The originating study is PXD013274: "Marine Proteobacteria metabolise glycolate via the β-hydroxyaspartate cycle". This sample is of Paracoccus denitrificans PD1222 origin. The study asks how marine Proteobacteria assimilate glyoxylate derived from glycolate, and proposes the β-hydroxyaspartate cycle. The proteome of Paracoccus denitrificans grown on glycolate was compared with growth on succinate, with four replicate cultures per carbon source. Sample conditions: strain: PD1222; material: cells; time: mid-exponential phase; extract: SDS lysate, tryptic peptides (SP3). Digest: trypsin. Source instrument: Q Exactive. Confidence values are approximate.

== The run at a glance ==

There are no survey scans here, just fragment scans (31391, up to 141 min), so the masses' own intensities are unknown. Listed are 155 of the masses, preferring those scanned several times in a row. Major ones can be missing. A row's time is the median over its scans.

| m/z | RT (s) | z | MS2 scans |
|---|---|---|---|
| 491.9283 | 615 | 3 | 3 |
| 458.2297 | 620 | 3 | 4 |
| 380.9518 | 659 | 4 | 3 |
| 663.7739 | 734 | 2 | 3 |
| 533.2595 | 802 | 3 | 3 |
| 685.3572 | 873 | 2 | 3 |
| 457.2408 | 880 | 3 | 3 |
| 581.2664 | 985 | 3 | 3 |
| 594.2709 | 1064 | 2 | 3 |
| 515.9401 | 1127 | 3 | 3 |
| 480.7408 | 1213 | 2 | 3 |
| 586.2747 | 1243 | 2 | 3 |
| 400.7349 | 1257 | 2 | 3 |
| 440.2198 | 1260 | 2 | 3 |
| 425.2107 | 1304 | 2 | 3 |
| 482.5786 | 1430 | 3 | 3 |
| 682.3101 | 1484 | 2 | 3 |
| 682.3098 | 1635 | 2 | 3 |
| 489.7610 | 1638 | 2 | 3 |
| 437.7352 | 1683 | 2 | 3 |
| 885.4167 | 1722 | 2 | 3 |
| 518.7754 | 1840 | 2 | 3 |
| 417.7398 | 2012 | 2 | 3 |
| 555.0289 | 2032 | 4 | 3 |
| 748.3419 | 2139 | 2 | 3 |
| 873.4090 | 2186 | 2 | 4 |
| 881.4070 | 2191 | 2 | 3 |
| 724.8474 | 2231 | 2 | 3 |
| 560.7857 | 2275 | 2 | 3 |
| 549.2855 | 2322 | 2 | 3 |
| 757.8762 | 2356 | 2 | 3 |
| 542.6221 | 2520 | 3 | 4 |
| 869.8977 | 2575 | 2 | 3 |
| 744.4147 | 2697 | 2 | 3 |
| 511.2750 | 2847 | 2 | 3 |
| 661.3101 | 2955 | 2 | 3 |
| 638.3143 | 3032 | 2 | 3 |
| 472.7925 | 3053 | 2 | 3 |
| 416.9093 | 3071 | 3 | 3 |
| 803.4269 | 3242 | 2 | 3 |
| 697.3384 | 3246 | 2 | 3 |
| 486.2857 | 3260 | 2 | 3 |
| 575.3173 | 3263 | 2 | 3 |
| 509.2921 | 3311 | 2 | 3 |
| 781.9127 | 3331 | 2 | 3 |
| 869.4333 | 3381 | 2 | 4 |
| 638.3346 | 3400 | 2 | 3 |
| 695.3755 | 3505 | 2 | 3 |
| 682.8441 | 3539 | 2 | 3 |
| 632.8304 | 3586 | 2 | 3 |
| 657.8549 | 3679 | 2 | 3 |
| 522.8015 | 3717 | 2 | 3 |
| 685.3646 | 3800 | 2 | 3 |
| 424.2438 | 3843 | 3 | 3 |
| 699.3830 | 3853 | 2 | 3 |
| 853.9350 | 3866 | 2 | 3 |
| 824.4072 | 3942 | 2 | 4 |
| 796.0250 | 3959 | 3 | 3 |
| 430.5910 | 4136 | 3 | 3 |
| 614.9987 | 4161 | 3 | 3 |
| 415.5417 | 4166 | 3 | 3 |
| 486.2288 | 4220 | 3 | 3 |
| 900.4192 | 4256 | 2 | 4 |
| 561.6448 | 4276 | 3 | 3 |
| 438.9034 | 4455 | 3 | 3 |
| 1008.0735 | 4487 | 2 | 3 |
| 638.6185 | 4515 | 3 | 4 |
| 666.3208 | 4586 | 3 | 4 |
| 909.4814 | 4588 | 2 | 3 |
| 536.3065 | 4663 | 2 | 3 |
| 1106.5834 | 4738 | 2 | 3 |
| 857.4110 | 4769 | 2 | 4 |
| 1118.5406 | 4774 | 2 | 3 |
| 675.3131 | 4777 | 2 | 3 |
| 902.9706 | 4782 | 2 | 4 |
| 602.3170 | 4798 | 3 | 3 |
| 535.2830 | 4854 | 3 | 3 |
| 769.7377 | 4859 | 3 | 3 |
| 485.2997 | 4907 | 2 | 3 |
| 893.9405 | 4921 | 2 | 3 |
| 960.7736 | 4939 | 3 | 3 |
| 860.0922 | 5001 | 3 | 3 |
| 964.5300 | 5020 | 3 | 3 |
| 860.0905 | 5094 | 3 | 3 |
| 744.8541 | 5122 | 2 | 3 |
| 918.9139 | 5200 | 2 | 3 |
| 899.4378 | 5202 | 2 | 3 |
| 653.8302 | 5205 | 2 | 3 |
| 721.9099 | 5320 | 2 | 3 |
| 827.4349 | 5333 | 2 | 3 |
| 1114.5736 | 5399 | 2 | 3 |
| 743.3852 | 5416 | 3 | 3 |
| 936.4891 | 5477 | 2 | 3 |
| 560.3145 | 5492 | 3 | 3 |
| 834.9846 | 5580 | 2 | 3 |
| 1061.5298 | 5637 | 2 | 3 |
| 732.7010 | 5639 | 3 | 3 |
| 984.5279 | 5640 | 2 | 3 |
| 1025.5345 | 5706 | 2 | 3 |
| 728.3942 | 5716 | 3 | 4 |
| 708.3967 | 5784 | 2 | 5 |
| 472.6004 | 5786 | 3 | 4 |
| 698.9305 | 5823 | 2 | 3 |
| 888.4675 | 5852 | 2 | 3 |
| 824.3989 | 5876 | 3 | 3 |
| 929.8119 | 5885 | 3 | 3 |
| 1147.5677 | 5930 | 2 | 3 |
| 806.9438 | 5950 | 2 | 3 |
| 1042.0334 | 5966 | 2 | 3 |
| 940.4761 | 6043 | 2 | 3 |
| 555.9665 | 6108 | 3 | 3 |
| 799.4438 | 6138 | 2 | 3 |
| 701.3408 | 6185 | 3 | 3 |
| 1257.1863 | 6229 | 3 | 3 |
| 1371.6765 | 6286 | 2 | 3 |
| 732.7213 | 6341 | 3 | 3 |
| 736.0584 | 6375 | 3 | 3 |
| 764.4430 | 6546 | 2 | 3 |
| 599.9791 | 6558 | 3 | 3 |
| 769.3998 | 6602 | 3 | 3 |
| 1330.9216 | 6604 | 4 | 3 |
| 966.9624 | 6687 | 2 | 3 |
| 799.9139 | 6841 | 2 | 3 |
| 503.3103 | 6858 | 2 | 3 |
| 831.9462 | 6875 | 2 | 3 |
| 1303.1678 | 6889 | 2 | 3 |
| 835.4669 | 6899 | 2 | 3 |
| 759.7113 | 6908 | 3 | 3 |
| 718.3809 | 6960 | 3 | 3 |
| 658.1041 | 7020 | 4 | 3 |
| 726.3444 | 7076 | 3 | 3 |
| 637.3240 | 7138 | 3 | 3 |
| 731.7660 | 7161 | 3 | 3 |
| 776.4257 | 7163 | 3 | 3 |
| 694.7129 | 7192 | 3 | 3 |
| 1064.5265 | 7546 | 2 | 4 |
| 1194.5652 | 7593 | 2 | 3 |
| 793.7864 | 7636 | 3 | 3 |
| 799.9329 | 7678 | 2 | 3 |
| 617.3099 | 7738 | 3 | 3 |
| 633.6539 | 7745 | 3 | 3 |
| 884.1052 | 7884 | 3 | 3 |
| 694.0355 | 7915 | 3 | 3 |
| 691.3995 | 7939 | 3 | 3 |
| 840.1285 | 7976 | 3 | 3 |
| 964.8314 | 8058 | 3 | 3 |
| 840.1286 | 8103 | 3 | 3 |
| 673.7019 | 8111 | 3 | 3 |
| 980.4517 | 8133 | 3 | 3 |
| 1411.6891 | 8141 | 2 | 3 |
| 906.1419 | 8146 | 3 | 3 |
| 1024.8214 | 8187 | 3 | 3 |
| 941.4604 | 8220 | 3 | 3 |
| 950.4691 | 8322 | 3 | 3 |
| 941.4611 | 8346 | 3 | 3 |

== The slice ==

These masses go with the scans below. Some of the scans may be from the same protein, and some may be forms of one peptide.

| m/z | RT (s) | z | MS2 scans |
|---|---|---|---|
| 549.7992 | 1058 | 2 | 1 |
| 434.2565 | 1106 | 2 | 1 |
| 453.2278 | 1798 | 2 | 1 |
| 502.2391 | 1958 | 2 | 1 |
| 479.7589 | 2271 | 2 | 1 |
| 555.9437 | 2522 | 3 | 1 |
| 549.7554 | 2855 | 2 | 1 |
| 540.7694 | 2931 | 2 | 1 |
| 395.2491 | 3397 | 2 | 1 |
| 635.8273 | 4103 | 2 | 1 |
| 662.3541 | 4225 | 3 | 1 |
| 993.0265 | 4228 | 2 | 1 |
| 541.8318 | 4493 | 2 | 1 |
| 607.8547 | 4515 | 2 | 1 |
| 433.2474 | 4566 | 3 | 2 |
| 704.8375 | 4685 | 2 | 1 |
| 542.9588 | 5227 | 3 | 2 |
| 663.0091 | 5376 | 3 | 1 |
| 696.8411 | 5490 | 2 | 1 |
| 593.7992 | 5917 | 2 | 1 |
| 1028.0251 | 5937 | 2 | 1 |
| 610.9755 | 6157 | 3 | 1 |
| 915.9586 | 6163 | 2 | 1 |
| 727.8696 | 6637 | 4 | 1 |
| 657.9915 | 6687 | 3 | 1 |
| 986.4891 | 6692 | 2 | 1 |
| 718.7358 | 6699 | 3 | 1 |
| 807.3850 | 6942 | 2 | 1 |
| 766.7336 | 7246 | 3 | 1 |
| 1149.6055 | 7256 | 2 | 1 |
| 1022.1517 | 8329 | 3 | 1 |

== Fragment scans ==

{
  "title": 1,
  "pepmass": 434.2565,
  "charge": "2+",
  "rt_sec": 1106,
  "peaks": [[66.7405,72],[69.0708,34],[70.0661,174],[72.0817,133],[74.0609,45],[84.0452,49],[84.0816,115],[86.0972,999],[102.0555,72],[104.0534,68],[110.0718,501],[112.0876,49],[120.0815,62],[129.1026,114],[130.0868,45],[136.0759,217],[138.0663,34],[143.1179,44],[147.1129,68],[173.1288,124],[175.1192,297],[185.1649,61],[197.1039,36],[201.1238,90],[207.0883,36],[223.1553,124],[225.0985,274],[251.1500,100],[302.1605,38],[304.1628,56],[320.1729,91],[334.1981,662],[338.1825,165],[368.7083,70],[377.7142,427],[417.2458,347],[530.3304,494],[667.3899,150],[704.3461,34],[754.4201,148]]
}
Putative peptide: ISHILER
Posterior probability: 0.99
Other candidates: none in contention
From: Phosphate-specific transport system accessory protein PhoU (Pden_4326, A1BA46)
Peaks accounted for: immonium E-H2O at 84.05 | immonium L/I at 86.10 | immonium E at 102.06 | immonium H at 110.07 | immonium R-NH3 at 112.09 | a2 at 173.13 | y1 at 175.12 | internal SH-CO at 197.10 | b2 at 201.12 | internal SH-H2O at 207.09 | internal HI-CO at 223.16 | internal SH at 225.10 | internal HI at 251.15 | y2 at 304.16 | b3-H2O at 320.17 | y5++ at 334.20 | b3 at 338.18 | y6-H2O++ at 368.71 | y6++ at 377.71 | y3 at 417.25 | y4 at 530.33 | y5 at 667.39 | y6 at 754.42

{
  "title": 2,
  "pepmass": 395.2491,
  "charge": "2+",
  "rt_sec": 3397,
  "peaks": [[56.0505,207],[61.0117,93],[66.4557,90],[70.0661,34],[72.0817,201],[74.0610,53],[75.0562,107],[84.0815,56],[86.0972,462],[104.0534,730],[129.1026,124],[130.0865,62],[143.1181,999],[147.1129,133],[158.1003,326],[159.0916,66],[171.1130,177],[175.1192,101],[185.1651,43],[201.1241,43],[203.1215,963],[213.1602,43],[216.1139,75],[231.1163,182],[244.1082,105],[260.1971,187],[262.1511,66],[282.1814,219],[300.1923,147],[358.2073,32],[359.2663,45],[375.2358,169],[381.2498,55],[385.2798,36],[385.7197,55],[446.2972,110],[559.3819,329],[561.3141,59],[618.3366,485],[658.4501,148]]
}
Putative peptide: MVLSVIK
Posterior probability: 0.99
Other candidates: none in contention
From: Phosphate-specific transport system accessory protein PhoU (Pden_4326, A1BA46)
Peaks accounted for: immonium V at 72.08 | immonium K-NH3 at 84.08 | immonium L/I at 86.10 | immonium M at 104.05 | y1-H2O at 129.10 | y1-NH3 at 130.09 | y1 at 147.11 | internal VL-CO at 185.17 | internal LS at 201.12 | a2 at 203.12 | internal VL at 213.16 | b2 at 231.12 | y2 at 260.20 | internal VLS-H2O at 282.18 | internal VLS at 300.19 | y3 at 359.27 | y4 at 446.30 | y5 at 559.38 | y6 at 658.45

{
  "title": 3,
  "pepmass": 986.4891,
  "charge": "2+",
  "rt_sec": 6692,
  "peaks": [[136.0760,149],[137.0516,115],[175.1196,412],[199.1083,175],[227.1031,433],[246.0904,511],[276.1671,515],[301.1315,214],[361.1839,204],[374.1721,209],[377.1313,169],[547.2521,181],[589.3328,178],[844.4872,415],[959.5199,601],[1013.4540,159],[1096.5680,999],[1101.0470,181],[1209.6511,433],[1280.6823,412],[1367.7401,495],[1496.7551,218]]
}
Putative peptide: MGGMVESAIHDAAIALETR
Posterior probability: 0.99
Other candidates: none in contention
From: Phosphate-specific transport system accessory protein PhoU (Pden_4326, A1BA46)
Peaks accounted for: y1 at 175.12 | b3 at 246.09 | y2 at 276.17 | b4 at 377.13 | y5 at 589.33 | y8 at 844.49 | y9 at 959.52 | b10 at 1013.45 | y10 at 1096.57 | y11 at 1209.65 | y12 at 1280.68 | y13 at 1367.74 | y14 at 1496.76

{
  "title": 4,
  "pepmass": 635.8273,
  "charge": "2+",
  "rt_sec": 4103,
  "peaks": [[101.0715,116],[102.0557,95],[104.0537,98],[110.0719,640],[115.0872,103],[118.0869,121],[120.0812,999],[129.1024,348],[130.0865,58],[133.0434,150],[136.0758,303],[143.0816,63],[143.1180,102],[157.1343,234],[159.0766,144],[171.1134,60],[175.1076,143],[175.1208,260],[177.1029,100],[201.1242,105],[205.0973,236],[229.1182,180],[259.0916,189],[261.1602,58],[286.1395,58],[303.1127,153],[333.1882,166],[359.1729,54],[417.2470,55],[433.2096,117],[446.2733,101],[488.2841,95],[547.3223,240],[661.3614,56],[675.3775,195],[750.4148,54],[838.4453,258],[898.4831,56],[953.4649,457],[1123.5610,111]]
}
Putative peptide: FGLDYQTLSAR
Posterior probability: 0.99
Other candidates: none in contention
From: L-carnitine dehydratase/bile acid-inducible protein F (Pden_4411, A1BAD1)
Peaks accounted for: immonium Q at 101.07 | immonium F at 120.08 | immonium Y at 136.08 | internal GL-CO at 143.12 | internal SA at 159.08 | internal GL at 171.11 | y1 at 175.12 | a2 at 177.10 | internal LS at 201.12 | b2 at 205.10 | internal LD at 229.12 | internal GLD at 286.14 | y3 at 333.19 | b4 at 433.21 | y4 at 446.27 | y5 at 547.32 | y6 at 675.38 | y7 at 838.45 | y8 at 953.46 | y10 at 1123.56

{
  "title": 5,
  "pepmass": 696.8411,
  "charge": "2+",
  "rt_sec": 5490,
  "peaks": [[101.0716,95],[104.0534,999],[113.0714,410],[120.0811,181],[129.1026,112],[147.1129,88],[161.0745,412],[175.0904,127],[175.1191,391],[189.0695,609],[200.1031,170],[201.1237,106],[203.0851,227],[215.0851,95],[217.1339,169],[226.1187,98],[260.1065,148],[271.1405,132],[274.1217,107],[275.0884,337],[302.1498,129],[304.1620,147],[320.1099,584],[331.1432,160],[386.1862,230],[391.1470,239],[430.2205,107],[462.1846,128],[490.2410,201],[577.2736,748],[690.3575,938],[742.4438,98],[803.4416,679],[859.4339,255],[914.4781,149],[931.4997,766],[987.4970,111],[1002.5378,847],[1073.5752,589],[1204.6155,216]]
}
Putative peptide: GMMAAQILSWER
Posterior probability: 0.99
Other candidates: none in contention
From: Cold-shock DNA-binding protein family (Pden_0859, A1B0C7)
Peaks accounted for: immonium Q at 101.07 | immonium M at 104.05 | a2 at 161.07 | internal MA-CO at 175.09 | y1 at 175.12 | b2 at 189.07 | internal AQ at 200.10 | internal LS at 201.12 | internal MA at 203.09 | internal AAQ at 271.14 | internal MAA at 274.12 | y2 at 304.16 | b3 at 320.11 | b4 at 391.15 | b5 at 462.18 | y3 at 490.24 | y4 at 577.27 | y5 at 690.36 | y6 at 803.44 | y7-NH3 at 914.48 | y7 at 931.50 | y8 at 1002.54 | y9 at 1073.58 | y10 at 1204.62

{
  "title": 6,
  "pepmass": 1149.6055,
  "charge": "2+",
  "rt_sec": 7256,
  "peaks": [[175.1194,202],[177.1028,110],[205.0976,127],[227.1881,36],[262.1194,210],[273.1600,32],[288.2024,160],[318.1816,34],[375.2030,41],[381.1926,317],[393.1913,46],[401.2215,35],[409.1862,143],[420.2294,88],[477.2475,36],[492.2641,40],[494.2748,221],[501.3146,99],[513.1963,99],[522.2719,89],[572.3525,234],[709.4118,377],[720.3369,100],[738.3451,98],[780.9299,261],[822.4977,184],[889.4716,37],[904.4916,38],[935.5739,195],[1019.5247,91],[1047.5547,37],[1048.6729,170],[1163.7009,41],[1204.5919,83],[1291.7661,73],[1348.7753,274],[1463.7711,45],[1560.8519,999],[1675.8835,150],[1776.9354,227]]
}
Putative peptide: GFGFLTDPDGGADILLHANVLR
Posterior probability: 0.90
Other candidates: none in contention
From: Cold-shock DNA-binding protein family (Pden_0859, A1B0C7)
Peaks accounted for: y1 at 175.12 | a2 at 177.10 | b2 at 205.10 | b3 at 262.12 | y2 at 288.20 | internal GFL at 318.18 | a4 at 381.19 | b4 at 409.19 | a5 at 494.27 | y4 at 501.31 | internal PDGGAD at 513.20 | b5 at 522.27 | y5 at 572.35 | y6 at 709.41 | b7-H2O at 720.34 | b7 at 738.35 | y15++ at 780.93 | y7 at 822.50 | y8 at 935.57 | y20++ at 1047.55 | y9 at 1048.67 | y10 at 1163.70 | y12 at 1291.77 | y13 at 1348.78 | y15 at 1560.85 | y16 at 1675.88 | y17 at 1776.94

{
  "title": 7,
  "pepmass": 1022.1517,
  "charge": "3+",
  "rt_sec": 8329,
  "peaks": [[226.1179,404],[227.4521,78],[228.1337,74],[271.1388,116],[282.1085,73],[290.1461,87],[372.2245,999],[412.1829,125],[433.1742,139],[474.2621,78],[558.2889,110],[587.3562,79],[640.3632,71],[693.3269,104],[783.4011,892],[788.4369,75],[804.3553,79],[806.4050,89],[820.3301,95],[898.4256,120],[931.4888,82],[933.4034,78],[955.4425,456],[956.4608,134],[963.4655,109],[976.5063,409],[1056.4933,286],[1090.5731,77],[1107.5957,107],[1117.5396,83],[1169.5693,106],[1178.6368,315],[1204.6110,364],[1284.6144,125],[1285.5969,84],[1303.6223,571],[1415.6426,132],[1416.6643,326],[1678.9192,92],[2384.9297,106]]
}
Putative peptide: AAQPGYDFLIQGMSGIMDLTGDPQGEPQK
Posterior probability: 0.90
Other candidates: none in contention
From: L-carnitine dehydratase/bile acid-inducible protein F (Pden_4411, A1BAD1)
Peaks accounted for: internal QP at 226.12 | b3 at 271.14 | y3 at 372.22 | internal PQGE at 412.18 | internal PGYD at 433.17 | y5 at 558.29 | internal PGYDFL at 693.33 | y7 at 783.40 | y8 at 898.43 | y9 at 955.44 | b9 at 963.47 | y10 at 1056.49 | y11 at 1169.57 | b11 at 1204.61 | y12 at 1284.61 | y13 at 1415.64

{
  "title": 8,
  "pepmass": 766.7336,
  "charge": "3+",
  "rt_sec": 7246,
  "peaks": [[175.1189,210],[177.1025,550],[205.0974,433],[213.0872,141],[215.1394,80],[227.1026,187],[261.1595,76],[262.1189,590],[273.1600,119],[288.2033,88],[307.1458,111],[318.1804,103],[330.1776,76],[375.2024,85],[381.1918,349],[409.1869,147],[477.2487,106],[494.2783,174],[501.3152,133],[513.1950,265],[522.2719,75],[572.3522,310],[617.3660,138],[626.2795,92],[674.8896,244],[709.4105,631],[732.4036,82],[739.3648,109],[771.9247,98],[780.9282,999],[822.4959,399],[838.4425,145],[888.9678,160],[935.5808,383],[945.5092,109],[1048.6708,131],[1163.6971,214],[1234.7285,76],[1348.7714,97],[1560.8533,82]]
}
The same neutral mass as scan 6, at another charge and at about the same time. Recurring here: that scan's y6, y7, y8, y9, y10, y13, y15 and y15++.
Putative peptide: GFGFLTDPDGGADILLHANVLR
Posterior probability: 0.99
Other candidates: none in contention
From: Cold-shock DNA-binding protein family (Pden_0859, A1B0C7)
Peaks accounted for: y1 at 175.12 | a2 at 177.10 | b2 at 205.10 | internal DP at 213.09 | internal LT at 215.14 | internal FL at 261.16 | b3 at 262.12 | y2 at 288.20 | internal GFL at 318.18 | a4 at 381.19 | b4 at 409.19 | a5 at 494.28 | y4 at 501.32 | internal PDGGAD at 513.20 | b5 at 522.27 | y5 at 572.35 | y13++ at 674.89 | y6 at 709.41 | y14++ at 732.40 | y15-H2O++ at 771.92 | y15++ at 780.93 | y7 at 822.50 | y16++ at 838.44 | y17++ at 888.97 | y8 at 935.58 | y18++ at 945.51 | y9 at 1048.67 | y10 at 1163.70 | y11 at 1234.73 | y13 at 1348.77 | y15 at 1560.85

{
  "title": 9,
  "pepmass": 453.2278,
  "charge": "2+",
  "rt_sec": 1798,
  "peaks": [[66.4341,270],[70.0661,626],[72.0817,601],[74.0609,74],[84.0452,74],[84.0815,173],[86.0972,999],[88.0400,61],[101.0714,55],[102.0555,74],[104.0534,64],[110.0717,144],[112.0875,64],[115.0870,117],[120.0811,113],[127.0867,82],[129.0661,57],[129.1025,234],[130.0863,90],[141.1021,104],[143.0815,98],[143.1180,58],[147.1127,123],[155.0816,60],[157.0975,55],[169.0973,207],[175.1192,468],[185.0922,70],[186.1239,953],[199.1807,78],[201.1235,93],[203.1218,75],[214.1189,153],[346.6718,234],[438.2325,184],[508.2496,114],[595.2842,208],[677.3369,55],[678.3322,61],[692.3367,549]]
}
Putative peptide: NVPSFADR
Posterior probability: 0.99
Other candidates: none in contention
From: Trans-3-hydroxy-L-proline dehydratase (Pden_1184, A1B195)
Peaks accounted for: immonium P at 70.07 | immonium V at 72.08 | immonium D at 88.04 | immonium R-NH3 at 112.09 | immonium F at 120.08 | internal PS-CO at 157.10 | y1 at 175.12 | internal PS at 185.09 | a2 at 186.12 | b2 at 214.12 | y6++ at 346.67 | y4 at 508.25 | y5 at 595.28 | y6 at 692.34

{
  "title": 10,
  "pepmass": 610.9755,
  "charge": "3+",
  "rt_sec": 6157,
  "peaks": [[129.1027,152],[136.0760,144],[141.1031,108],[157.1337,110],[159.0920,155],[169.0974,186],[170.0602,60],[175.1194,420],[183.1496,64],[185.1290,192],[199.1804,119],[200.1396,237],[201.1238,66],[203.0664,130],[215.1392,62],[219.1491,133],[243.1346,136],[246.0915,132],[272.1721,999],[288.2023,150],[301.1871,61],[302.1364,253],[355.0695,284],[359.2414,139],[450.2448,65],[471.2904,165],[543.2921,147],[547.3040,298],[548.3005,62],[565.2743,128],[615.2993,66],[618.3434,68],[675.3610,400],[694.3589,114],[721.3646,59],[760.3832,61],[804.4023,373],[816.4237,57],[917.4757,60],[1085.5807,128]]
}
Putative peptide: SDVLAEMPAIEGAGMALR
Posterior probability: 0.99
Other candidates: none in contention
From: Phosphate-specific transport system accessory protein PhoU (Pden_4326, A1BA46)
Peaks accounted for: internal PA-CO at 141.10 | internal LA-CO at 157.13 | internal PA at 169.10 | y1 at 175.12 | internal LA at 185.13 | b2 at 203.07 | internal IE-CO at 215.14 | internal IE at 243.13 | y2 at 288.20 | b3 at 302.14 | y3 at 359.24 | y9-H2O++ at 450.24 | y11++ at 543.29 | y5 at 547.30 | b6 at 615.30 | y6 at 618.34 | y7 at 675.36 | y8 at 804.40 | y9 at 917.48 | y11 at 1085.58

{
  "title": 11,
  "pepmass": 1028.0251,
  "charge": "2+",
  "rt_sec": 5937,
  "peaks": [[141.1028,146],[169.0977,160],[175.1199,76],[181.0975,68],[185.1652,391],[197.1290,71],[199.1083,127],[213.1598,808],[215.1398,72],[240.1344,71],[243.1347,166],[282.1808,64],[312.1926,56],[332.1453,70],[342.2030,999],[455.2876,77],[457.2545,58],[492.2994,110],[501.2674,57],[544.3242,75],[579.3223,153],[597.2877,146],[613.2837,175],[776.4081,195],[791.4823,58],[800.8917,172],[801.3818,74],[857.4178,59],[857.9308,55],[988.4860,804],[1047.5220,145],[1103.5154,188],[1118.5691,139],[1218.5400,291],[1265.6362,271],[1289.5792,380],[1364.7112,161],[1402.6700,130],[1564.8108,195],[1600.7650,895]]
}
Putative peptide: VLELPTLADDPDFATNPAR
Posterior probability: 0.99
Other candidates: none in contention
From: L-carnitine dehydratase/bile acid-inducible protein F (Pden_4411, A1BAD1)
Peaks accounted for: internal PA-CO at 141.10 | internal PA at 169.10 | y1 at 175.12 | internal PT-H2O at 181.10 | a2 at 185.17 | internal TL-H2O at 197.13 | internal PT at 199.11 | b2 at 213.16 | internal TL at 215.14 | internal LE at 243.13 | internal LPT at 312.19 | b3 at 342.20 | b4 at 455.29 | y4 at 457.25 | internal PTLADD at 613.28 | y7 at 776.41 | y15++ at 800.89 | y9 at 988.49 | y10 at 1103.52 | y11 at 1218.54 | y12 at 1289.58 | y13 at 1402.67 | y15 at 1600.77
Likely co-fragmented peptide: IGAIHSIVFAGFSPDALANR (2+), giving y5 at 544.32 | b6 at 579.32 | b8 at 791.48 | y10 at 1047.52 | y11 at 1118.57 | y12 at 1265.64 | y15 at 1564.81

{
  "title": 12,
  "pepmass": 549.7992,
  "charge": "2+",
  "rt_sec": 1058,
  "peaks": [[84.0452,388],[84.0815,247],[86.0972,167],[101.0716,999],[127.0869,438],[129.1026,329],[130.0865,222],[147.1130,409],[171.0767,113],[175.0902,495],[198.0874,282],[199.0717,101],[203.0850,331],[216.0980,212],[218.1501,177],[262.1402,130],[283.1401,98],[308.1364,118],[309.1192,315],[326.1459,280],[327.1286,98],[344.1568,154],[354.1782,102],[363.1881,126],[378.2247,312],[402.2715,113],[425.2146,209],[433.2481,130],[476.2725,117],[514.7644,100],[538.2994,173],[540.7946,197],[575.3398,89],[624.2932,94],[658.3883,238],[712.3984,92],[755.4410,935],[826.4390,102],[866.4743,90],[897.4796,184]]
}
Putative peptide: QSQPGGAAALAK
Posterior probability: 0.99
Other candidates: none in contention
From: Cold-shock DNA-binding protein family (Pden_0859, A1B0C7)
Peaks accounted for: immonium Q-NH3 at 84.05 | immonium K-NH3 at 84.08 | immonium L/I at 86.10 | a1 at 101.07 | y1-H2O at 129.10 | y1-NH3 at 130.09 | y1 at 147.11 | b2-H2O at 198.09 | b2-NH3 at 199.07 | b2 at 216.10 | y2 at 218.15 | internal QPG at 283.14 | b3-H2O at 326.15 | b3-NH3 at 327.13 | b3 at 344.16 | internal PGGAA at 354.18 | y9++ at 378.22 | y4 at 402.27 | internal PGGAAA at 425.21 | precursor-H2O++ at 540.79 | y8 at 658.39 | y9 at 755.44 | y10-NH3 at 866.47
Likely co-fragmented peptide: AMANHVLTDK (2+), giving b2 at 203.09 | y2 at 262.14 | y3 at 363.19 | y4 at 476.27 | y5 at 575.34 | b6 at 624.29 | y6 at 712.40 | y7 at 826.44 | y8 at 897.48

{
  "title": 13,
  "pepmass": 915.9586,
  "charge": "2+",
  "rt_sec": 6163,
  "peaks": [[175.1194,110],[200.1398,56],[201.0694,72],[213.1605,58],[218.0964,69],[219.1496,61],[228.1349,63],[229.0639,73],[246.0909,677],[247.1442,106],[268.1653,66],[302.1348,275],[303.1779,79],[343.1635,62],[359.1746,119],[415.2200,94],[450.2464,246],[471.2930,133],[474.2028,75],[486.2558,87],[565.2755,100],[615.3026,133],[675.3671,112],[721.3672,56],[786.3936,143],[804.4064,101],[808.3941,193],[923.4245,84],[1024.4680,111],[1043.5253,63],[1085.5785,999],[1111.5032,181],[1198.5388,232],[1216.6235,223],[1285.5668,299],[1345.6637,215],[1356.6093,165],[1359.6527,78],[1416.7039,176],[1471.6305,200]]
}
The same neutral mass as scan 10, in a different charge state and at about the same time. The peaks in common include scan 10's b3, b6, y1, y7, y8 and y11.
Putative peptide: SDVLAEMPAIEGAGMALR
Posterior probability: 0.90
Other candidates: none in contention
From: Phosphate-specific transport system accessory protein PhoU (Pden_4326, A1BA46)
Peaks accounted for: y1 at 175.12 | internal VL at 213.16 | b3 at 302.13 | b4 at 415.22 | y9-H2O++ at 450.25 | b5 at 486.26 | b6 at 615.30 | y7 at 675.37 | y8-H2O at 786.39 | y8 at 804.41 | y11 at 1085.58 | y12 at 1216.62 | y13 at 1345.66 | y14 at 1416.70
Likely co-fragmented peptide: MNIDASSSTDSGVDFGAR (2+), giving b2 at 246.09 | y3 at 303.18 | b3 at 359.17 | b4 at 474.20 | y5 at 565.28 | y7 at 721.37 | y8 at 808.39 | y9 at 923.42 | y10 at 1024.47 | y11 at 1111.50 | y12 at 1198.54 | y13 at 1285.57 | y14 at 1356.61 | y15 at 1471.63

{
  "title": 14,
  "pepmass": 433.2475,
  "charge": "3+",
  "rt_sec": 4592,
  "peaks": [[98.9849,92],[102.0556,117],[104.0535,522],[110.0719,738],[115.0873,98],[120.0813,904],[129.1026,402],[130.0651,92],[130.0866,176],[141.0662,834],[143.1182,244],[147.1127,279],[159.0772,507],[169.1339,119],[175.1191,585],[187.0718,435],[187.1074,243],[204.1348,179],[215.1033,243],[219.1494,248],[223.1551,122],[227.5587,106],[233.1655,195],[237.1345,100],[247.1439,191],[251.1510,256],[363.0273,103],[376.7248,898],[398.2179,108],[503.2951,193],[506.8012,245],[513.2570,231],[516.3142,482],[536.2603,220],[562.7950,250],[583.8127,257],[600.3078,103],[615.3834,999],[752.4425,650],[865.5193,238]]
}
Putative peptide: ADVFLHVEVLR
Posterior probability: 0.99
Other candidates: none in contention
From: Cold-shock DNA-binding protein family (Pden_0859, A1B0C7)
Peaks accounted for: immonium E at 102.06 | immonium H at 110.07 | immonium F at 120.08 | a2 at 159.08 | y1 at 175.12 | b2 at 187.07 | internal DV-CO at 187.11 | internal DV at 215.10 | internal VF-CO at 219.15 | internal LH-CO at 223.16 | internal HV at 237.13 | internal VF at 247.14 | internal LH at 251.15 | y6++ at 376.72 | internal FLH at 398.22 | y8++ at 506.80 | y4 at 516.31 | y5 at 615.38 | y6 at 752.44 | y7 at 865.52

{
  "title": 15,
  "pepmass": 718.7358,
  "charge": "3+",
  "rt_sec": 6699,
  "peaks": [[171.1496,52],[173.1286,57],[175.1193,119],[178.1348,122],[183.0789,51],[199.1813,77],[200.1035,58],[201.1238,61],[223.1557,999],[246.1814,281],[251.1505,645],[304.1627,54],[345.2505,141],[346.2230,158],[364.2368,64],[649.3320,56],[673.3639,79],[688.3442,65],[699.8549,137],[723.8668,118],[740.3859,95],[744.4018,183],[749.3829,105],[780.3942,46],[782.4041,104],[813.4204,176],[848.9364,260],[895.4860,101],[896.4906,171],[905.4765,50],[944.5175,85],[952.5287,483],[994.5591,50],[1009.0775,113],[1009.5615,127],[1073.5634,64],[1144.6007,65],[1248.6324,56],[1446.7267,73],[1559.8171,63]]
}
Putative peptide: HILSAFDRDLETVQALVVK
Posterior probability: 0.99
Other candidates: none in contention
From: Phosphate-specific transport system accessory protein PhoU (Pden_4326, A1BA46)
Peaks accounted for: y3++ at 173.13 | internal QA at 200.10 | internal LS at 201.12 | a2 at 223.16 | y2 at 246.18 | b2 at 251.15 | y3 at 345.25 | b3-H2O at 346.22 | b3 at 364.24 | b11++ at 649.33 | b12++ at 699.85 | b13-H2O++ at 740.39 | b13++ at 749.38 | b14++ at 813.42 | b15++ at 848.94 | b16++ at 905.48 | y17++ at 952.53 | y18++ at 1009.08

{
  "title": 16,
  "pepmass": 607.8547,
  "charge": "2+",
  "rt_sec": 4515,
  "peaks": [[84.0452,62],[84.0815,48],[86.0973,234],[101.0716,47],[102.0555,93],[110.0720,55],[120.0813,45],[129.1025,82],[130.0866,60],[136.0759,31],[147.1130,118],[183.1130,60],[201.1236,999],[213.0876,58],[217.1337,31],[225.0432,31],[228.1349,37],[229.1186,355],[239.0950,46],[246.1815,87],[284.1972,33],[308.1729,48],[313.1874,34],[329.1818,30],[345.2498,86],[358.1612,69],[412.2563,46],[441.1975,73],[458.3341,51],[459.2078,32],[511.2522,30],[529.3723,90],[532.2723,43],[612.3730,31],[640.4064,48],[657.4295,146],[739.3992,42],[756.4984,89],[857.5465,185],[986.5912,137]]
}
Putative peptide: DLETVQALVVK
Posterior probability: 0.99
Other candidates: none in contention
From: Phosphate-specific transport system accessory protein PhoU (Pden_4326, A1BA46)
Peaks accounted for: immonium E-H2O at 84.05 | immonium K-NH3 at 84.08 | immonium L/I at 86.10 | immonium Q at 101.07 | immonium E at 102.06 | y1-H2O at 129.10 | y1-NH3 at 130.09 | y1 at 147.11 | a2 at 201.12 | internal VQ at 228.13 | b2 at 229.12 | y2 at 246.18 | internal ALV at 284.20 | internal QAL at 313.19 | internal TVQ at 329.18 | y3 at 345.25 | b3 at 358.16 | internal VQAL at 412.26 | b4-H2O at 441.20 | y4 at 458.33 | b4 at 459.21 | y5 at 529.37 | y6-NH3 at 640.41 | y6 at 657.43 | y7 at 756.50 | y8 at 857.55 | y9 at 986.59

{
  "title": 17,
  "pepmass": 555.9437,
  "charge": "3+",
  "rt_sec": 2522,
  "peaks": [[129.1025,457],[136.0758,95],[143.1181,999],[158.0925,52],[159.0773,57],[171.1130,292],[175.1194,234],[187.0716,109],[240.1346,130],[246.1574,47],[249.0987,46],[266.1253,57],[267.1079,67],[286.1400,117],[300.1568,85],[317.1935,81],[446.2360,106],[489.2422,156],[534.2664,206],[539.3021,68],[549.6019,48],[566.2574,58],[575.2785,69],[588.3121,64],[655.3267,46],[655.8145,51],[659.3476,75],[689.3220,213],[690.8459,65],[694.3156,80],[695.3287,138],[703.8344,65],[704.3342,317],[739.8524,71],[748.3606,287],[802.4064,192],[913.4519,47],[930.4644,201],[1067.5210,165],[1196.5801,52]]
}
Putative peptide: AVDALEHQINEEAAR
Posterior probability: 0.99
Other candidates: none in contention
From: Phosphate-specific transport system accessory protein PhoU (Pden_4326, A1BA46)
Peaks accounted for: a2 at 143.12 | y1-NH3 at 158.09 | internal DA-CO at 159.08 | b2 at 171.11 | y1 at 175.12 | internal DA at 187.07 | y2 at 246.16 | internal EH-H2O at 249.10 | internal HQ at 266.13 | internal EH at 267.11 | b3 at 286.14 | internal DAL at 300.16 | y3 at 317.19 | y4 at 446.24 | y9++ at 534.27 | y5 at 575.28 | y11++ at 655.33 | y6 at 689.32 | y12++ at 690.85 | y13-NH3++ at 739.85 | y13++ at 748.36 | y7 at 802.41 | y8 at 930.46 | y9 at 1067.52

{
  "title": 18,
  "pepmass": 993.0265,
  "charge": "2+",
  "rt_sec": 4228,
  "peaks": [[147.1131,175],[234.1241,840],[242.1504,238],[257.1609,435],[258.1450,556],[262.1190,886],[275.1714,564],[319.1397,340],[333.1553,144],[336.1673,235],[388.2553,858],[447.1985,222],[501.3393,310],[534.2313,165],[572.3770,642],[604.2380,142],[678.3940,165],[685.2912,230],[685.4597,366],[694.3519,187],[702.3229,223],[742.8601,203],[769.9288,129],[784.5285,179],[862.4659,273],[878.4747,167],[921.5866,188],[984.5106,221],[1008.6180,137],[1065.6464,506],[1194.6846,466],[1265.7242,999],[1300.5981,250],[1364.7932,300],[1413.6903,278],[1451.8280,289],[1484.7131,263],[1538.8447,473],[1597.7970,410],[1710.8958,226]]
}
Putative peptide: NFGQSSVAEGSHVIAIIQK
Posterior probability: 0.99
Other candidates: none in contention
From: Cold-shock DNA-binding protein family (Pden_0859, A1B0C7)
Peaks accounted for: y1 at 147.11 | a2 at 234.12 | internal IQ at 242.15 | y2-H2O at 257.16 | y2-NH3 at 258.15 | b2 at 262.12 | y2 at 275.17 | b3 at 319.14 | internal FGQ at 333.16 | y3 at 388.26 | b4 at 447.20 | y4 at 501.34 | b5 at 534.23 | y5 at 572.38 | b6-NH3 at 604.24 | y6 at 685.46 | b7-H2O at 702.32 | b15++ at 742.86 | y15++ at 769.93 | y7 at 784.53 | y17++ at 862.47 | y8 at 921.59 | precursor-NH3++ at 984.51 | y9 at 1008.62 | y10 at 1065.65 | y11 at 1194.68 | y12 at 1265.72 | b13 at 1300.60 | y13 at 1364.79 | y14 at 1451.83 | b15 at 1484.71 | y15 at 1538.84 | b16 at 1597.80 | b17 at 1710.90

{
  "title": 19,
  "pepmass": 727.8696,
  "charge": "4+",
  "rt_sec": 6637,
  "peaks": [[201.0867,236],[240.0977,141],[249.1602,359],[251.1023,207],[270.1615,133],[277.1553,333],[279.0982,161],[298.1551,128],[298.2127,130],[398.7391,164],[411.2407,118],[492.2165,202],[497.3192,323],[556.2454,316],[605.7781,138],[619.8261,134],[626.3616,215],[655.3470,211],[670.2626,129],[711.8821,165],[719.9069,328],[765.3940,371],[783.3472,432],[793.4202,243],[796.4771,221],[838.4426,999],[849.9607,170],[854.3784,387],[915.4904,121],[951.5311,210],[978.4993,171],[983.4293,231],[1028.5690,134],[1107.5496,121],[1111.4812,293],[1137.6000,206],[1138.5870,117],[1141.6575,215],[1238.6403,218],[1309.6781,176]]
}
Putative peptide: MGDHATGIAEQVIYLATGELPDEPRPK
Posterior probability: 0.99
Other candidates: none in contention
From: Phosphate-specific transport system accessory protein PhoU (Pden_4326, A1BA46)
Peaks accounted for: internal AE at 201.09 | y4++ at 249.16 | internal IY at 277.16 | b10++ at 492.22 | y4 at 497.32 | b11++ at 556.25 | b12++ at 605.78 | y11++ at 619.83 | y5 at 626.36 | y12++ at 655.35 | b7 at 670.26 | y13++ at 711.88 | b8 at 783.35 | y14++ at 793.42 | y7 at 838.44 | y15++ at 849.96 | b9 at 854.38 | y8 at 951.53 | b10 at 983.43 | b11 at 1111.48 | y10 at 1137.60 | y11 at 1238.64 | y12 at 1309.68

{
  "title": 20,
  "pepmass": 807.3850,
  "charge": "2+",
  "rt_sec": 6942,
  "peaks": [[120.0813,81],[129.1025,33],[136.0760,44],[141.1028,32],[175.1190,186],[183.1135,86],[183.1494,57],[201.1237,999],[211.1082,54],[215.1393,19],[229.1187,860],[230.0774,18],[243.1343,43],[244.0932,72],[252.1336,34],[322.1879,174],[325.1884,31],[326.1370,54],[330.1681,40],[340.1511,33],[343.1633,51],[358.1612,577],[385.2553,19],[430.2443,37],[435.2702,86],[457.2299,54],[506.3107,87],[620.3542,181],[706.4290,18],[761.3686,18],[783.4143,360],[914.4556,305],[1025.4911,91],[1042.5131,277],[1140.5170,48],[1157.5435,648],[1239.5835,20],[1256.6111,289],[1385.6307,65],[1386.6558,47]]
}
Putative peptide: DLEVDQMYNALFR
Posterior probability: 0.99
Other candidates: none in contention
From: Phosphate-specific transport system accessory protein PhoU (Pden_4326, A1BA46)
Peaks accounted for: immonium F at 120.08 | immonium Y at 136.08 | y1 at 175.12 | a2 at 201.12 | b2-H2O at 211.11 | internal LE-CO at 215.14 | b2 at 229.12 | internal LE at 243.13 | internal DQ at 244.09 | y2 at 322.19 | a3 at 330.17 | b3-H2O at 340.15 | internal VDQ at 343.16 | b3 at 358.16 | y3 at 435.27 | b4 at 457.23 | y4 at 506.31 | y5 at 620.35 | y6 at 783.41 | y7 at 914.46 | y8-NH3 at 1025.49 | y8 at 1042.51 | y9-NH3 at 1140.52 | y9 at 1157.54 | y10-NH3 at 1239.58 | y10 at 1256.61

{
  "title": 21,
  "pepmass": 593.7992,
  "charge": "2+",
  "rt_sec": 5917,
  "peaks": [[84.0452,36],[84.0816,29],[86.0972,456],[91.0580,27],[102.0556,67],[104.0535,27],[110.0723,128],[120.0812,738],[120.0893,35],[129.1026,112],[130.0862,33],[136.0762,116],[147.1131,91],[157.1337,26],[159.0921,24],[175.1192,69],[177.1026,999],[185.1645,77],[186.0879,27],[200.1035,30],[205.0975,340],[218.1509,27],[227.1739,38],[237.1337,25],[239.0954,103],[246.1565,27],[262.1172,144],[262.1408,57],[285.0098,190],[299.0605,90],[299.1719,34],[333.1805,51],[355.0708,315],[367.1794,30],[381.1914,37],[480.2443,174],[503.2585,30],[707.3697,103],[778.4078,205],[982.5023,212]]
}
Putative peptide: GFGFANIFADK
Posterior probability: 0.99
Other candidates: none in contention
From: Cold-shock DNA-binding protein family (Pden_0859, A1B0C7)
Peaks accounted for: immonium K-NH3 at 84.08 | immonium L/I at 86.10 | immonium F at 120.08 | y1-H2O at 129.10 | y1-NH3 at 130.09 | y1 at 147.11 | a2 at 177.10 | internal AN at 186.09 | b2 at 205.10 | b3 at 262.12 | y2 at 262.14 | internal ANI at 299.17 | y3 at 333.18 | y7-NH3++ at 381.19 | y4 at 480.24 | y6 at 707.37 | y7 at 778.41 | y9 at 982.50

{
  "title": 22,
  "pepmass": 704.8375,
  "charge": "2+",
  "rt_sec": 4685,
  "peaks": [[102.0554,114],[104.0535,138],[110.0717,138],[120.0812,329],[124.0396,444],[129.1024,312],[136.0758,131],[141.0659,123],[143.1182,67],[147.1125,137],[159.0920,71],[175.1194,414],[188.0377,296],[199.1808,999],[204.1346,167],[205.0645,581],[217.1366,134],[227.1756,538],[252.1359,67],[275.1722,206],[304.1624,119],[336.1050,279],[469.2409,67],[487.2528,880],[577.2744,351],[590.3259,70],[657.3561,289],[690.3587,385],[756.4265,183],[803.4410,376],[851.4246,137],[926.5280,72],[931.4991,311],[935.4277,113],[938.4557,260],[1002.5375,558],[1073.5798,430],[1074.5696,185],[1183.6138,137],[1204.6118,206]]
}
Relative to scan 5, the neutral mass is about 15.99 Da heavier. Shared peaks include that scan's y2, y4, y5, y6, y7, y8, y9 and y10. Shifted by that mass: that scan's b2 to 205.06, b3 to 336.11.
Putative peptide: GM(ox)MAAQILSWER
Posterior probability: 0.99
Other candidates: none in contention
From: Cold-shock DNA-binding protein family (Pden_0859, A1B0C7)
Peaks accounted for: immonium E at 102.06 | immonium M at 104.05 | b2-CH4SO at 141.07 | immonium W at 159.09 | y1 at 175.12 | b2 at 205.06 | y2 at 304.16 | b3 at 336.11 | y4 at 577.27 | y5 at 690.36 | y6 at 803.44 | y7 at 931.50 | y8 at 1002.54 | y9 at 1073.58 | y10 at 1204.61

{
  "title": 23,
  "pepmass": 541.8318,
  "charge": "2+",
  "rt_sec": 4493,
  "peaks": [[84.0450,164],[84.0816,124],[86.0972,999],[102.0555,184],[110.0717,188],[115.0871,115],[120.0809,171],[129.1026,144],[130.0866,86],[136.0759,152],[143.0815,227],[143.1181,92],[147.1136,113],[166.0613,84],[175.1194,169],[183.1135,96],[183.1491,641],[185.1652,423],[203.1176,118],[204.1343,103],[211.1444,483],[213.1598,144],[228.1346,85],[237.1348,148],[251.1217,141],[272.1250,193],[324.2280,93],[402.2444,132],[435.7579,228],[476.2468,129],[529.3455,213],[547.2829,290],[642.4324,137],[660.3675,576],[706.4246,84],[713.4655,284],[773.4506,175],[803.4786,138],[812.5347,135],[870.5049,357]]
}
Putative peptide: LVPLLAEATR
Posterior probability: 0.99
Other candidates: none in contention
From: L-carnitine dehydratase/bile acid-inducible protein F (Pden_4411, A1BAD1)
Peaks accounted for: immonium E-H2O at 84.05 | immonium L/I at 86.10 | immonium E at 102.06 | y1 at 175.12 | internal PL-CO at 183.15 | a2 at 185.17 | internal PL at 211.14 | b2 at 213.16 | internal PLL at 324.23 | y8++ at 435.76 | y4 at 476.25 | y5 at 547.28 | y6 at 660.37 | y7 at 773.45 | y8 at 870.50
Likely co-fragmented peptide: AAEVALGLALR (2+), giving b2 at 143.08 | b3 at 272.13 | y5 at 529.35 | y6 at 642.43 | y7 at 713.47 | y8 at 812.53

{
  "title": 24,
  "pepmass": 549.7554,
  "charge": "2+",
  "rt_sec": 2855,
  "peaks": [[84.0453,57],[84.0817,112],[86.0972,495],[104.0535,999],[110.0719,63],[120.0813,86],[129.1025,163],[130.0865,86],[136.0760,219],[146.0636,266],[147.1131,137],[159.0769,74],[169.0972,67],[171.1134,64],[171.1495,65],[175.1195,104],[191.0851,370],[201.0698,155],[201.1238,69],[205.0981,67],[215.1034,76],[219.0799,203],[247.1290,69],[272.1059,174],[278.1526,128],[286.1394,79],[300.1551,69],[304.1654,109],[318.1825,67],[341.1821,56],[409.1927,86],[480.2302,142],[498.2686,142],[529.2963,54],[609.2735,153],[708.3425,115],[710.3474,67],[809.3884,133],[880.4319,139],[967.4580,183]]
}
Putative peptide: MSATVEAMMK
Posterior probability: 0.99
Other candidates: none in contention
From: Phosphate-specific transport system accessory protein PhoU (Pden_4326, A1BA46)
Peaks accounted for: immonium E-H2O at 84.05 | immonium K-NH3 at 84.08 | immonium M at 104.05 | y1-H2O at 129.10 | y1-NH3 at 130.09 | y1 at 147.11 | internal SA at 159.08 | a2 at 191.09 | b2-H2O at 201.07 | internal TV at 201.12 | b2 at 219.08 | b3-H2O at 272.11 | y2 at 278.15 | internal VEA at 300.16 | y3 at 409.19 | y4 at 480.23 | y5 at 609.27 | y6 at 708.34 | y7 at 809.39 | y8 at 880.43 | y9 at 967.46

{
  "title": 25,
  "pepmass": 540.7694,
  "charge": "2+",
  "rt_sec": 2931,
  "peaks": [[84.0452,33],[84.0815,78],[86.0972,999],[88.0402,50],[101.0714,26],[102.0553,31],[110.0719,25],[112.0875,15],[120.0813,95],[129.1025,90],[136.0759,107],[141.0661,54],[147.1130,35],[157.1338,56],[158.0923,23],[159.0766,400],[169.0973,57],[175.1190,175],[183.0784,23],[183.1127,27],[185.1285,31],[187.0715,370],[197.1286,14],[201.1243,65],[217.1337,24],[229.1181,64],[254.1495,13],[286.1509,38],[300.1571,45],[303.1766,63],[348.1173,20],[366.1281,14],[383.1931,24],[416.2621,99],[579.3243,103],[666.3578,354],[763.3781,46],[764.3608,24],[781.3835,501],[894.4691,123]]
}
Putative peptide: DALDSYIQR
Posterior probability: 0.99
Other candidates: none in contention
From: Phosphate-specific transport system accessory protein PhoU (Pden_4326, A1BA46)
Peaks accounted for: immonium Q-NH3 at 84.05 | immonium L/I at 86.10 | a1 at 88.04 | immonium Q at 101.07 | immonium R-NH3 at 112.09 | immonium Y at 136.08 | internal AL-CO at 157.13 | y1-NH3 at 158.09 | a2 at 159.08 | y1 at 175.12 | internal AL at 185.13 | b2 at 187.07 | internal LD-CO at 201.12 | internal LD at 229.12 | y2-NH3 at 286.15 | b3 at 300.16 | y2 at 303.18 | internal DSY-H2O at 348.12 | internal DSY at 366.13 | y3 at 416.26 | y4 at 579.32 | y5 at 666.36 | y6-H2O at 763.38 | y6-NH3 at 764.36 | y6 at 781.38 | y7 at 894.47

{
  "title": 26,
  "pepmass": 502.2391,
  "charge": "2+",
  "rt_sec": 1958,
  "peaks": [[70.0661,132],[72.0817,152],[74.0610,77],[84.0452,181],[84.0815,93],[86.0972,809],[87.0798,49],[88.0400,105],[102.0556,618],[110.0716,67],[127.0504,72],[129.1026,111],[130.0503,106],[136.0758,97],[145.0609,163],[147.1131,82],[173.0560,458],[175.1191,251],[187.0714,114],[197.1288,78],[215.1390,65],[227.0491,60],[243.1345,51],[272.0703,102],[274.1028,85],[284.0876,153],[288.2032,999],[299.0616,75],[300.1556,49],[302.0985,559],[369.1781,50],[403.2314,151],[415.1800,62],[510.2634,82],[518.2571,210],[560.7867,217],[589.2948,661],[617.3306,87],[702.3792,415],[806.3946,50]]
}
Putative peptide: DGELADDIR
Posterior probability: 0.99
Other candidates: none in contention
From: Phosphate-specific transport system accessory protein PhoU (Pden_4326, A1BA46)
Peaks accounted for: immonium E-H2O at 84.05 | immonium L/I at 86.10 | a1 at 88.04 | immonium E at 102.06 | a2 at 145.06 | b2 at 173.06 | y1 at 175.12 | internal GE at 187.07 | internal EL-CO at 215.14 | internal EL at 243.13 | a3 at 274.10 | b3-H2O at 284.09 | y2 at 288.20 | internal GEL at 300.16 | b3 at 302.10 | y3 at 403.23 | b4 at 415.18 | y4 at 518.26 | y5 at 589.29 | y6 at 702.38

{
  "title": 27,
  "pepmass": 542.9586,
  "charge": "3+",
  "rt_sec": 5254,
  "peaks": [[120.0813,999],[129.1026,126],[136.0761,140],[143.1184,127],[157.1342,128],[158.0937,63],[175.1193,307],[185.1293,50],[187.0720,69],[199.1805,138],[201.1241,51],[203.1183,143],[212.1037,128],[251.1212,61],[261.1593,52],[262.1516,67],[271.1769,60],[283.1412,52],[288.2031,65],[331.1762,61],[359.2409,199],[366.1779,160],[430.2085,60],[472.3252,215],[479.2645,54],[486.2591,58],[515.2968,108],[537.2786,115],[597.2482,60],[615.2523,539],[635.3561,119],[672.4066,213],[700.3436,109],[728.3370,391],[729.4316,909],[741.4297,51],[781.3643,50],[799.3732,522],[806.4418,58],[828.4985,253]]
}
Putative peptide: HSGFADLAVGEAIALR
Posterior probability: 0.99
Other candidates: none in contention
From: Cold-shock DNA-binding protein family (Pden_0859, A1B0C7)
Peaks accounted for: immonium F at 120.08 | internal LA-CO at 157.13 | y1-NH3 at 158.09 | y1 at 175.12 | internal LA at 185.13 | internal AD at 187.07 | y2-NH3 at 271.18 | y2 at 288.20 | y3 at 359.24 | y4 at 472.33 | precursor-NH3+++ at 537.28 | b6-H2O at 597.25 | b6 at 615.25 | y6 at 672.41 | a7 at 700.34 | b7 at 728.34 | y7 at 729.43 | b8-H2O at 781.36 | b8 at 799.37 | y8 at 828.50

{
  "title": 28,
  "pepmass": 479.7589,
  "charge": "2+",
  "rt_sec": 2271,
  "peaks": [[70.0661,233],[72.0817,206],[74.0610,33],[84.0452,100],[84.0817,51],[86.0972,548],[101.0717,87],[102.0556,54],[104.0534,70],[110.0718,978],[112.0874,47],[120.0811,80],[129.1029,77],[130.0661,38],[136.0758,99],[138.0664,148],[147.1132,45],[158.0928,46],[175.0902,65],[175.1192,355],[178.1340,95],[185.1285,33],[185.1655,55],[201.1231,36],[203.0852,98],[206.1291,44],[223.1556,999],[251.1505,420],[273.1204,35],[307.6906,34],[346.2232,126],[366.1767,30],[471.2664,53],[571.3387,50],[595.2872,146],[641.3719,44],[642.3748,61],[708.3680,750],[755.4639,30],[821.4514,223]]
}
Putative peptide: HILSAFDR
Posterior probability: 0.99
Other candidates: none in contention
From: Phosphate-specific transport system accessory protein PhoU (Pden_4326, A1BA46)
Peaks accounted for: immonium L/I at 86.10 | immonium H at 110.07 | immonium R-NH3 at 112.09 | immonium F at 120.08 | y1-NH3 at 158.09 | y1 at 175.12 | internal LS at 201.12 | a2 at 223.16 | b2 at 251.15 | y2-NH3 at 273.12 | b3-H2O at 346.22 | y5 at 595.29 | y6 at 708.37 | y7 at 821.45

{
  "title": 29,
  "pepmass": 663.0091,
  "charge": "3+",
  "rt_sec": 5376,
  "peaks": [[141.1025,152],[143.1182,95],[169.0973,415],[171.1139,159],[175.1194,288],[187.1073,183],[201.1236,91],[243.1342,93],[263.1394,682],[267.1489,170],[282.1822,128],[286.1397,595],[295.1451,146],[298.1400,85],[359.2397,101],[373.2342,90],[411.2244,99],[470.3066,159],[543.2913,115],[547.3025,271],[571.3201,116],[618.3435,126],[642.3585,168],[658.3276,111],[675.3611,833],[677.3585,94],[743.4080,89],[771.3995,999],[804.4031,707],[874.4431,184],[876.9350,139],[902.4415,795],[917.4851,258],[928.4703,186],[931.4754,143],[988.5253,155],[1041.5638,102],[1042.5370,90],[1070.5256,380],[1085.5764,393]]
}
Against scan 10, the neutral mass is about 156.10 Da heavier. Recurring here: that scan's y3, y5, y6, y7, y8, y9, y11 and y11++. Moved by the same mass: scan 10's b6 to 771.40 (b7 here).
Putative peptide: RSDVLAEMPAIEGAGMALR
Posterior probability: 0.99
Other candidates: none in contention
From: Phosphate-specific transport system accessory protein PhoU (Pden_4326, A1BA46)
Peaks accounted for: internal PA-CO at 141.10 | internal PA at 169.10 | y1 at 175.12 | internal IE at 243.13 | internal PAI at 282.18 | y3 at 359.24 | internal PAIE at 411.22 | y11++ at 543.29 | y5 at 547.30 | b5 at 571.32 | y6 at 618.34 | b6 at 642.36 | y7-NH3 at 658.33 | y7 at 675.36 | a7 at 743.41 | b7 at 771.40 | y8 at 804.40 | a8 at 874.44 | b8 at 902.44 | y9 at 917.49 | y10 at 988.53 | a10 at 1042.54 | b10 at 1070.53 | y11 at 1085.58

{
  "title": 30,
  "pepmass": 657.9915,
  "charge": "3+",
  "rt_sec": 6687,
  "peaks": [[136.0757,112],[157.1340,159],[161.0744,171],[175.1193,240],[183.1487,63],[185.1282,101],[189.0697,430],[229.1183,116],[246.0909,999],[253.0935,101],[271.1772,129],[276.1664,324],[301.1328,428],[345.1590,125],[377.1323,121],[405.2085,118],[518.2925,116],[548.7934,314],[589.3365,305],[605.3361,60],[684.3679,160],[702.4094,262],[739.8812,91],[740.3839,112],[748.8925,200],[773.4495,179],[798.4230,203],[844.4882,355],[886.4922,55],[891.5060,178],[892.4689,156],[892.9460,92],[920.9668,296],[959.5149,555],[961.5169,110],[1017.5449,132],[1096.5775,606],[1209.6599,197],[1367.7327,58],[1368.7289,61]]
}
The same neutral mass as scan 3, in a different charge state and at about the same time. Recurring here: that scan's y1, y2, y5, y8, y9, y10, y11 and y13.
Putative peptide: MGGMVESAIHDAAIALETR
Posterior probability: 0.99
Other candidates: none in contention
From: Phosphate-specific transport system accessory protein PhoU (Pden_4326, A1BA46)
Peaks accounted for: internal AI-CO at 157.13 | a2 at 161.07 | y1 at 175.12 | internal AI at 185.13 | b2 at 189.07 | internal VE at 229.12 | b3 at 246.09 | internal HD at 253.09 | y2 at 276.17 | internal GGMV at 345.16 | b4 at 377.13 | y3 at 405.21 | y4 at 518.29 | y10++ at 548.79 | y5 at 589.34 | y11++ at 605.34 | y13++ at 684.37 | y6 at 702.41 | y14-H2O++ at 739.88 | y14-NH3++ at 740.38 | y14++ at 748.89 | y7 at 773.45 | y15++ at 798.42 | y8 at 844.49 | y18++ at 920.97 | y9 at 959.51 | y10 at 1096.58 | y11 at 1209.66 | y13 at 1367.73 | y13 13C at 1368.73

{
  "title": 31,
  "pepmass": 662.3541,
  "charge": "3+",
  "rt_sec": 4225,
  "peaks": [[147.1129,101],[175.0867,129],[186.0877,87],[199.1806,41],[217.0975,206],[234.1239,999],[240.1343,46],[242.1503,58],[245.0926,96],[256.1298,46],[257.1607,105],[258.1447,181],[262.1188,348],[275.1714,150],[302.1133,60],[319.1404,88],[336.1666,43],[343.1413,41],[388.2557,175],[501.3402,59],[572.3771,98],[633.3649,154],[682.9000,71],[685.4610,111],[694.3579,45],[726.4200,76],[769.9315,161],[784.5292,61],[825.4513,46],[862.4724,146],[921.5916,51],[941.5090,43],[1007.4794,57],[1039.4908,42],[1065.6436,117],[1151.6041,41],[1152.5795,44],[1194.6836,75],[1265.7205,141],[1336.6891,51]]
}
Same neutral mass as scan 18, in a different charge state and at about the same time. Recurring here: scan 18's y6, y7, y8, y10, y11, y12, y15++ and y17++.
Putative peptide: NFGQSSVAEGSHVIAIIQK
Posterior probability: 0.99
Other candidates: none in contention
From: Cold-shock DNA-binding protein family (Pden_0859, A1B0C7)
Peaks accounted for: y1 at 147.11 | internal GQ at 186.09 | a2 at 234.12 | internal IQ at 242.15 | b2-NH3 at 245.09 | y2-H2O at 257.16 | y2-NH3 at 258.14 | b2 at 262.12 | y2 at 275.17 | b3-NH3 at 302.11 | b3 at 319.14 | y3 at 388.26 | y4 at 501.34 | y5 at 572.38 | y12++ at 633.36 | y13++ at 682.90 | y6 at 685.46 | y14++ at 726.42 | y15++ at 769.93 | y7 at 784.53 | y16-NH3++ at 825.45 | y17++ at 862.47 | y8 at 921.59 | y10 at 1065.64 | y11 at 1194.68 | y12 at 1265.72

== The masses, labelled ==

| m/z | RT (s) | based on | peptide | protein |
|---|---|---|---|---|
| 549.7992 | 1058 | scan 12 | QSQPGGAAALAK | Cold-shock DNA-binding protein family (A1B0C7) |
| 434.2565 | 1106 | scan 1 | ISHILER | Phosphate-specific transport system accessory protein PhoU (A1BA46) |
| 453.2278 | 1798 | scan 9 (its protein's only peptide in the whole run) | NVPSFADR | Pden_1184 (rests on one peptide) |
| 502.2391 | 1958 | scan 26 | DGELADDIR | Phosphate-specific transport system accessory protein PhoU (A1BA46) |
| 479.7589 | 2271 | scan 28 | HILSAFDR | Phosphate-specific transport system accessory protein PhoU (A1BA46) |
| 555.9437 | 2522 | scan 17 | AVDALEHQINEEAAR | Phosphate-specific transport system accessory protein PhoU (A1BA46) |
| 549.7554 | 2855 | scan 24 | MSATVEAMMK | Phosphate-specific transport system accessory protein PhoU (A1BA46) |
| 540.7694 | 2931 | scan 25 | DALDSYIQR | Phosphate-specific transport system accessory protein PhoU (A1BA46) |
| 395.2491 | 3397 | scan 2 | MVLSVIK | Phosphate-specific transport system accessory protein PhoU (A1BA46) |
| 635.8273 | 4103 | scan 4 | FGLDYQTLSAR | L-carnitine dehydratase/bile acid-inducible protein F (A1BAD1) |
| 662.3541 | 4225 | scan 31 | NFGQSSVAEGSHVIAIIQK | Cold-shock DNA-binding protein family (A1B0C7) |
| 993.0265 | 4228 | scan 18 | NFGQSSVAEGSHVIAIIQK | Cold-shock DNA-binding protein family (A1B0C7) |
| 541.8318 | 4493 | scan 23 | LVPLLAEATR | L-carnitine dehydratase/bile acid-inducible protein F (A1BAD1) |
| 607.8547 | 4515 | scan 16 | DLETVQALVVK | Phosphate-specific transport system accessory protein PhoU (A1BA46) |
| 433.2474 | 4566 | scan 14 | ADVFLHVEVLR | Cold-shock DNA-binding protein family (A1B0C7) |
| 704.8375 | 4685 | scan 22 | GM(ox)MAAQILSWER | Cold-shock DNA-binding protein family (A1B0C7) |
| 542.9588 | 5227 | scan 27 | HSGFADLAVGEAIALR | Cold-shock DNA-binding protein family (A1B0C7) |
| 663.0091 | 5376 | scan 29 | RSDVLAEMPAIEGAGMALR | Phosphate-specific transport system accessory protein PhoU (A1BA46) |
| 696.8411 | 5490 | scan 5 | GMMAAQILSWER | Cold-shock DNA-binding protein family (A1B0C7) |
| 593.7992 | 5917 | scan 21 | GFGFANIFADK | Cold-shock DNA-binding protein family (A1B0C7) |
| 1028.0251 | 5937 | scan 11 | VLELPTLADDPDFATNPAR | L-carnitine dehydratase/bile acid-inducible protein F (A1BAD1) |
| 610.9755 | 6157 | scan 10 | SDVLAEMPAIEGAGMALR | Phosphate-specific transport system accessory protein PhoU (A1BA46) |
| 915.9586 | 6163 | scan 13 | SDVLAEMPAIEGAGMALR | Phosphate-specific transport system accessory protein PhoU (A1BA46) |
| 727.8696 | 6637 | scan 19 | MGDHATGIAEQVIYLATGELPDEPRPK | Phosphate-specific transport system accessory protein PhoU (A1BA46) |
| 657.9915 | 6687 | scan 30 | MGGMVESAIHDAAIALETR | Phosphate-specific transport system accessory protein PhoU (A1BA46) |
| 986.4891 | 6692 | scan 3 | MGGMVESAIHDAAIALETR | Phosphate-specific transport system accessory protein PhoU (A1BA46) |
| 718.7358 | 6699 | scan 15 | HILSAFDRDLETVQALVVK | Phosphate-specific transport system accessory protein PhoU (A1BA46) |
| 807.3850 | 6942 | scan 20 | DLEVDQMYNALFR | Phosphate-specific transport system accessory protein PhoU (A1BA46) |
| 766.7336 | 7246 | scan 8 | GFGFLTDPDGGADILLHANVLR | Cold-shock DNA-binding protein family (A1B0C7) |
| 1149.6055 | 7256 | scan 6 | GFGFLTDPDGGADILLHANVLR | Cold-shock DNA-binding protein family (A1B0C7) |
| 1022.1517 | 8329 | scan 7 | AAQPGYDFLIQGMSGIMDLTGDPQGEPQK | L-carnitine dehydratase/bile acid-inducible protein F (A1BAD1) |

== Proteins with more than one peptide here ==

- Scans 1, 2, 3, 10, 13, 15, 16, 17, 19, 20, 24, 25, 26, 28, 29 and 30: 14 peptides of Phosphate-specific transport system accessory protein PhoU (Pden_4326, A1BA46). These scans cover residues 6-52, 57-71, 85-98, 109-127, 129-147, 159-171 and 200-226 of its 236 residues.
- Scans 4, 7, 11 and 23: 4 peptides of L-carnitine dehydratase/bile acid-inducible protein F (Pden_4411, A1BAD1). These scans cover residues 114-124, 143-171, 270-288 and 295-304 of its 381 residues.
- Scans 5, 6, 8, 12, 14, 18, 21, 22, 27 and 31: 7 peptides of Cold-shock DNA-binding protein family (Pden_0859, A1B0C7). These scans cover residues 23-63, 116-153, 160-171 and 178-189 of its 197 residues.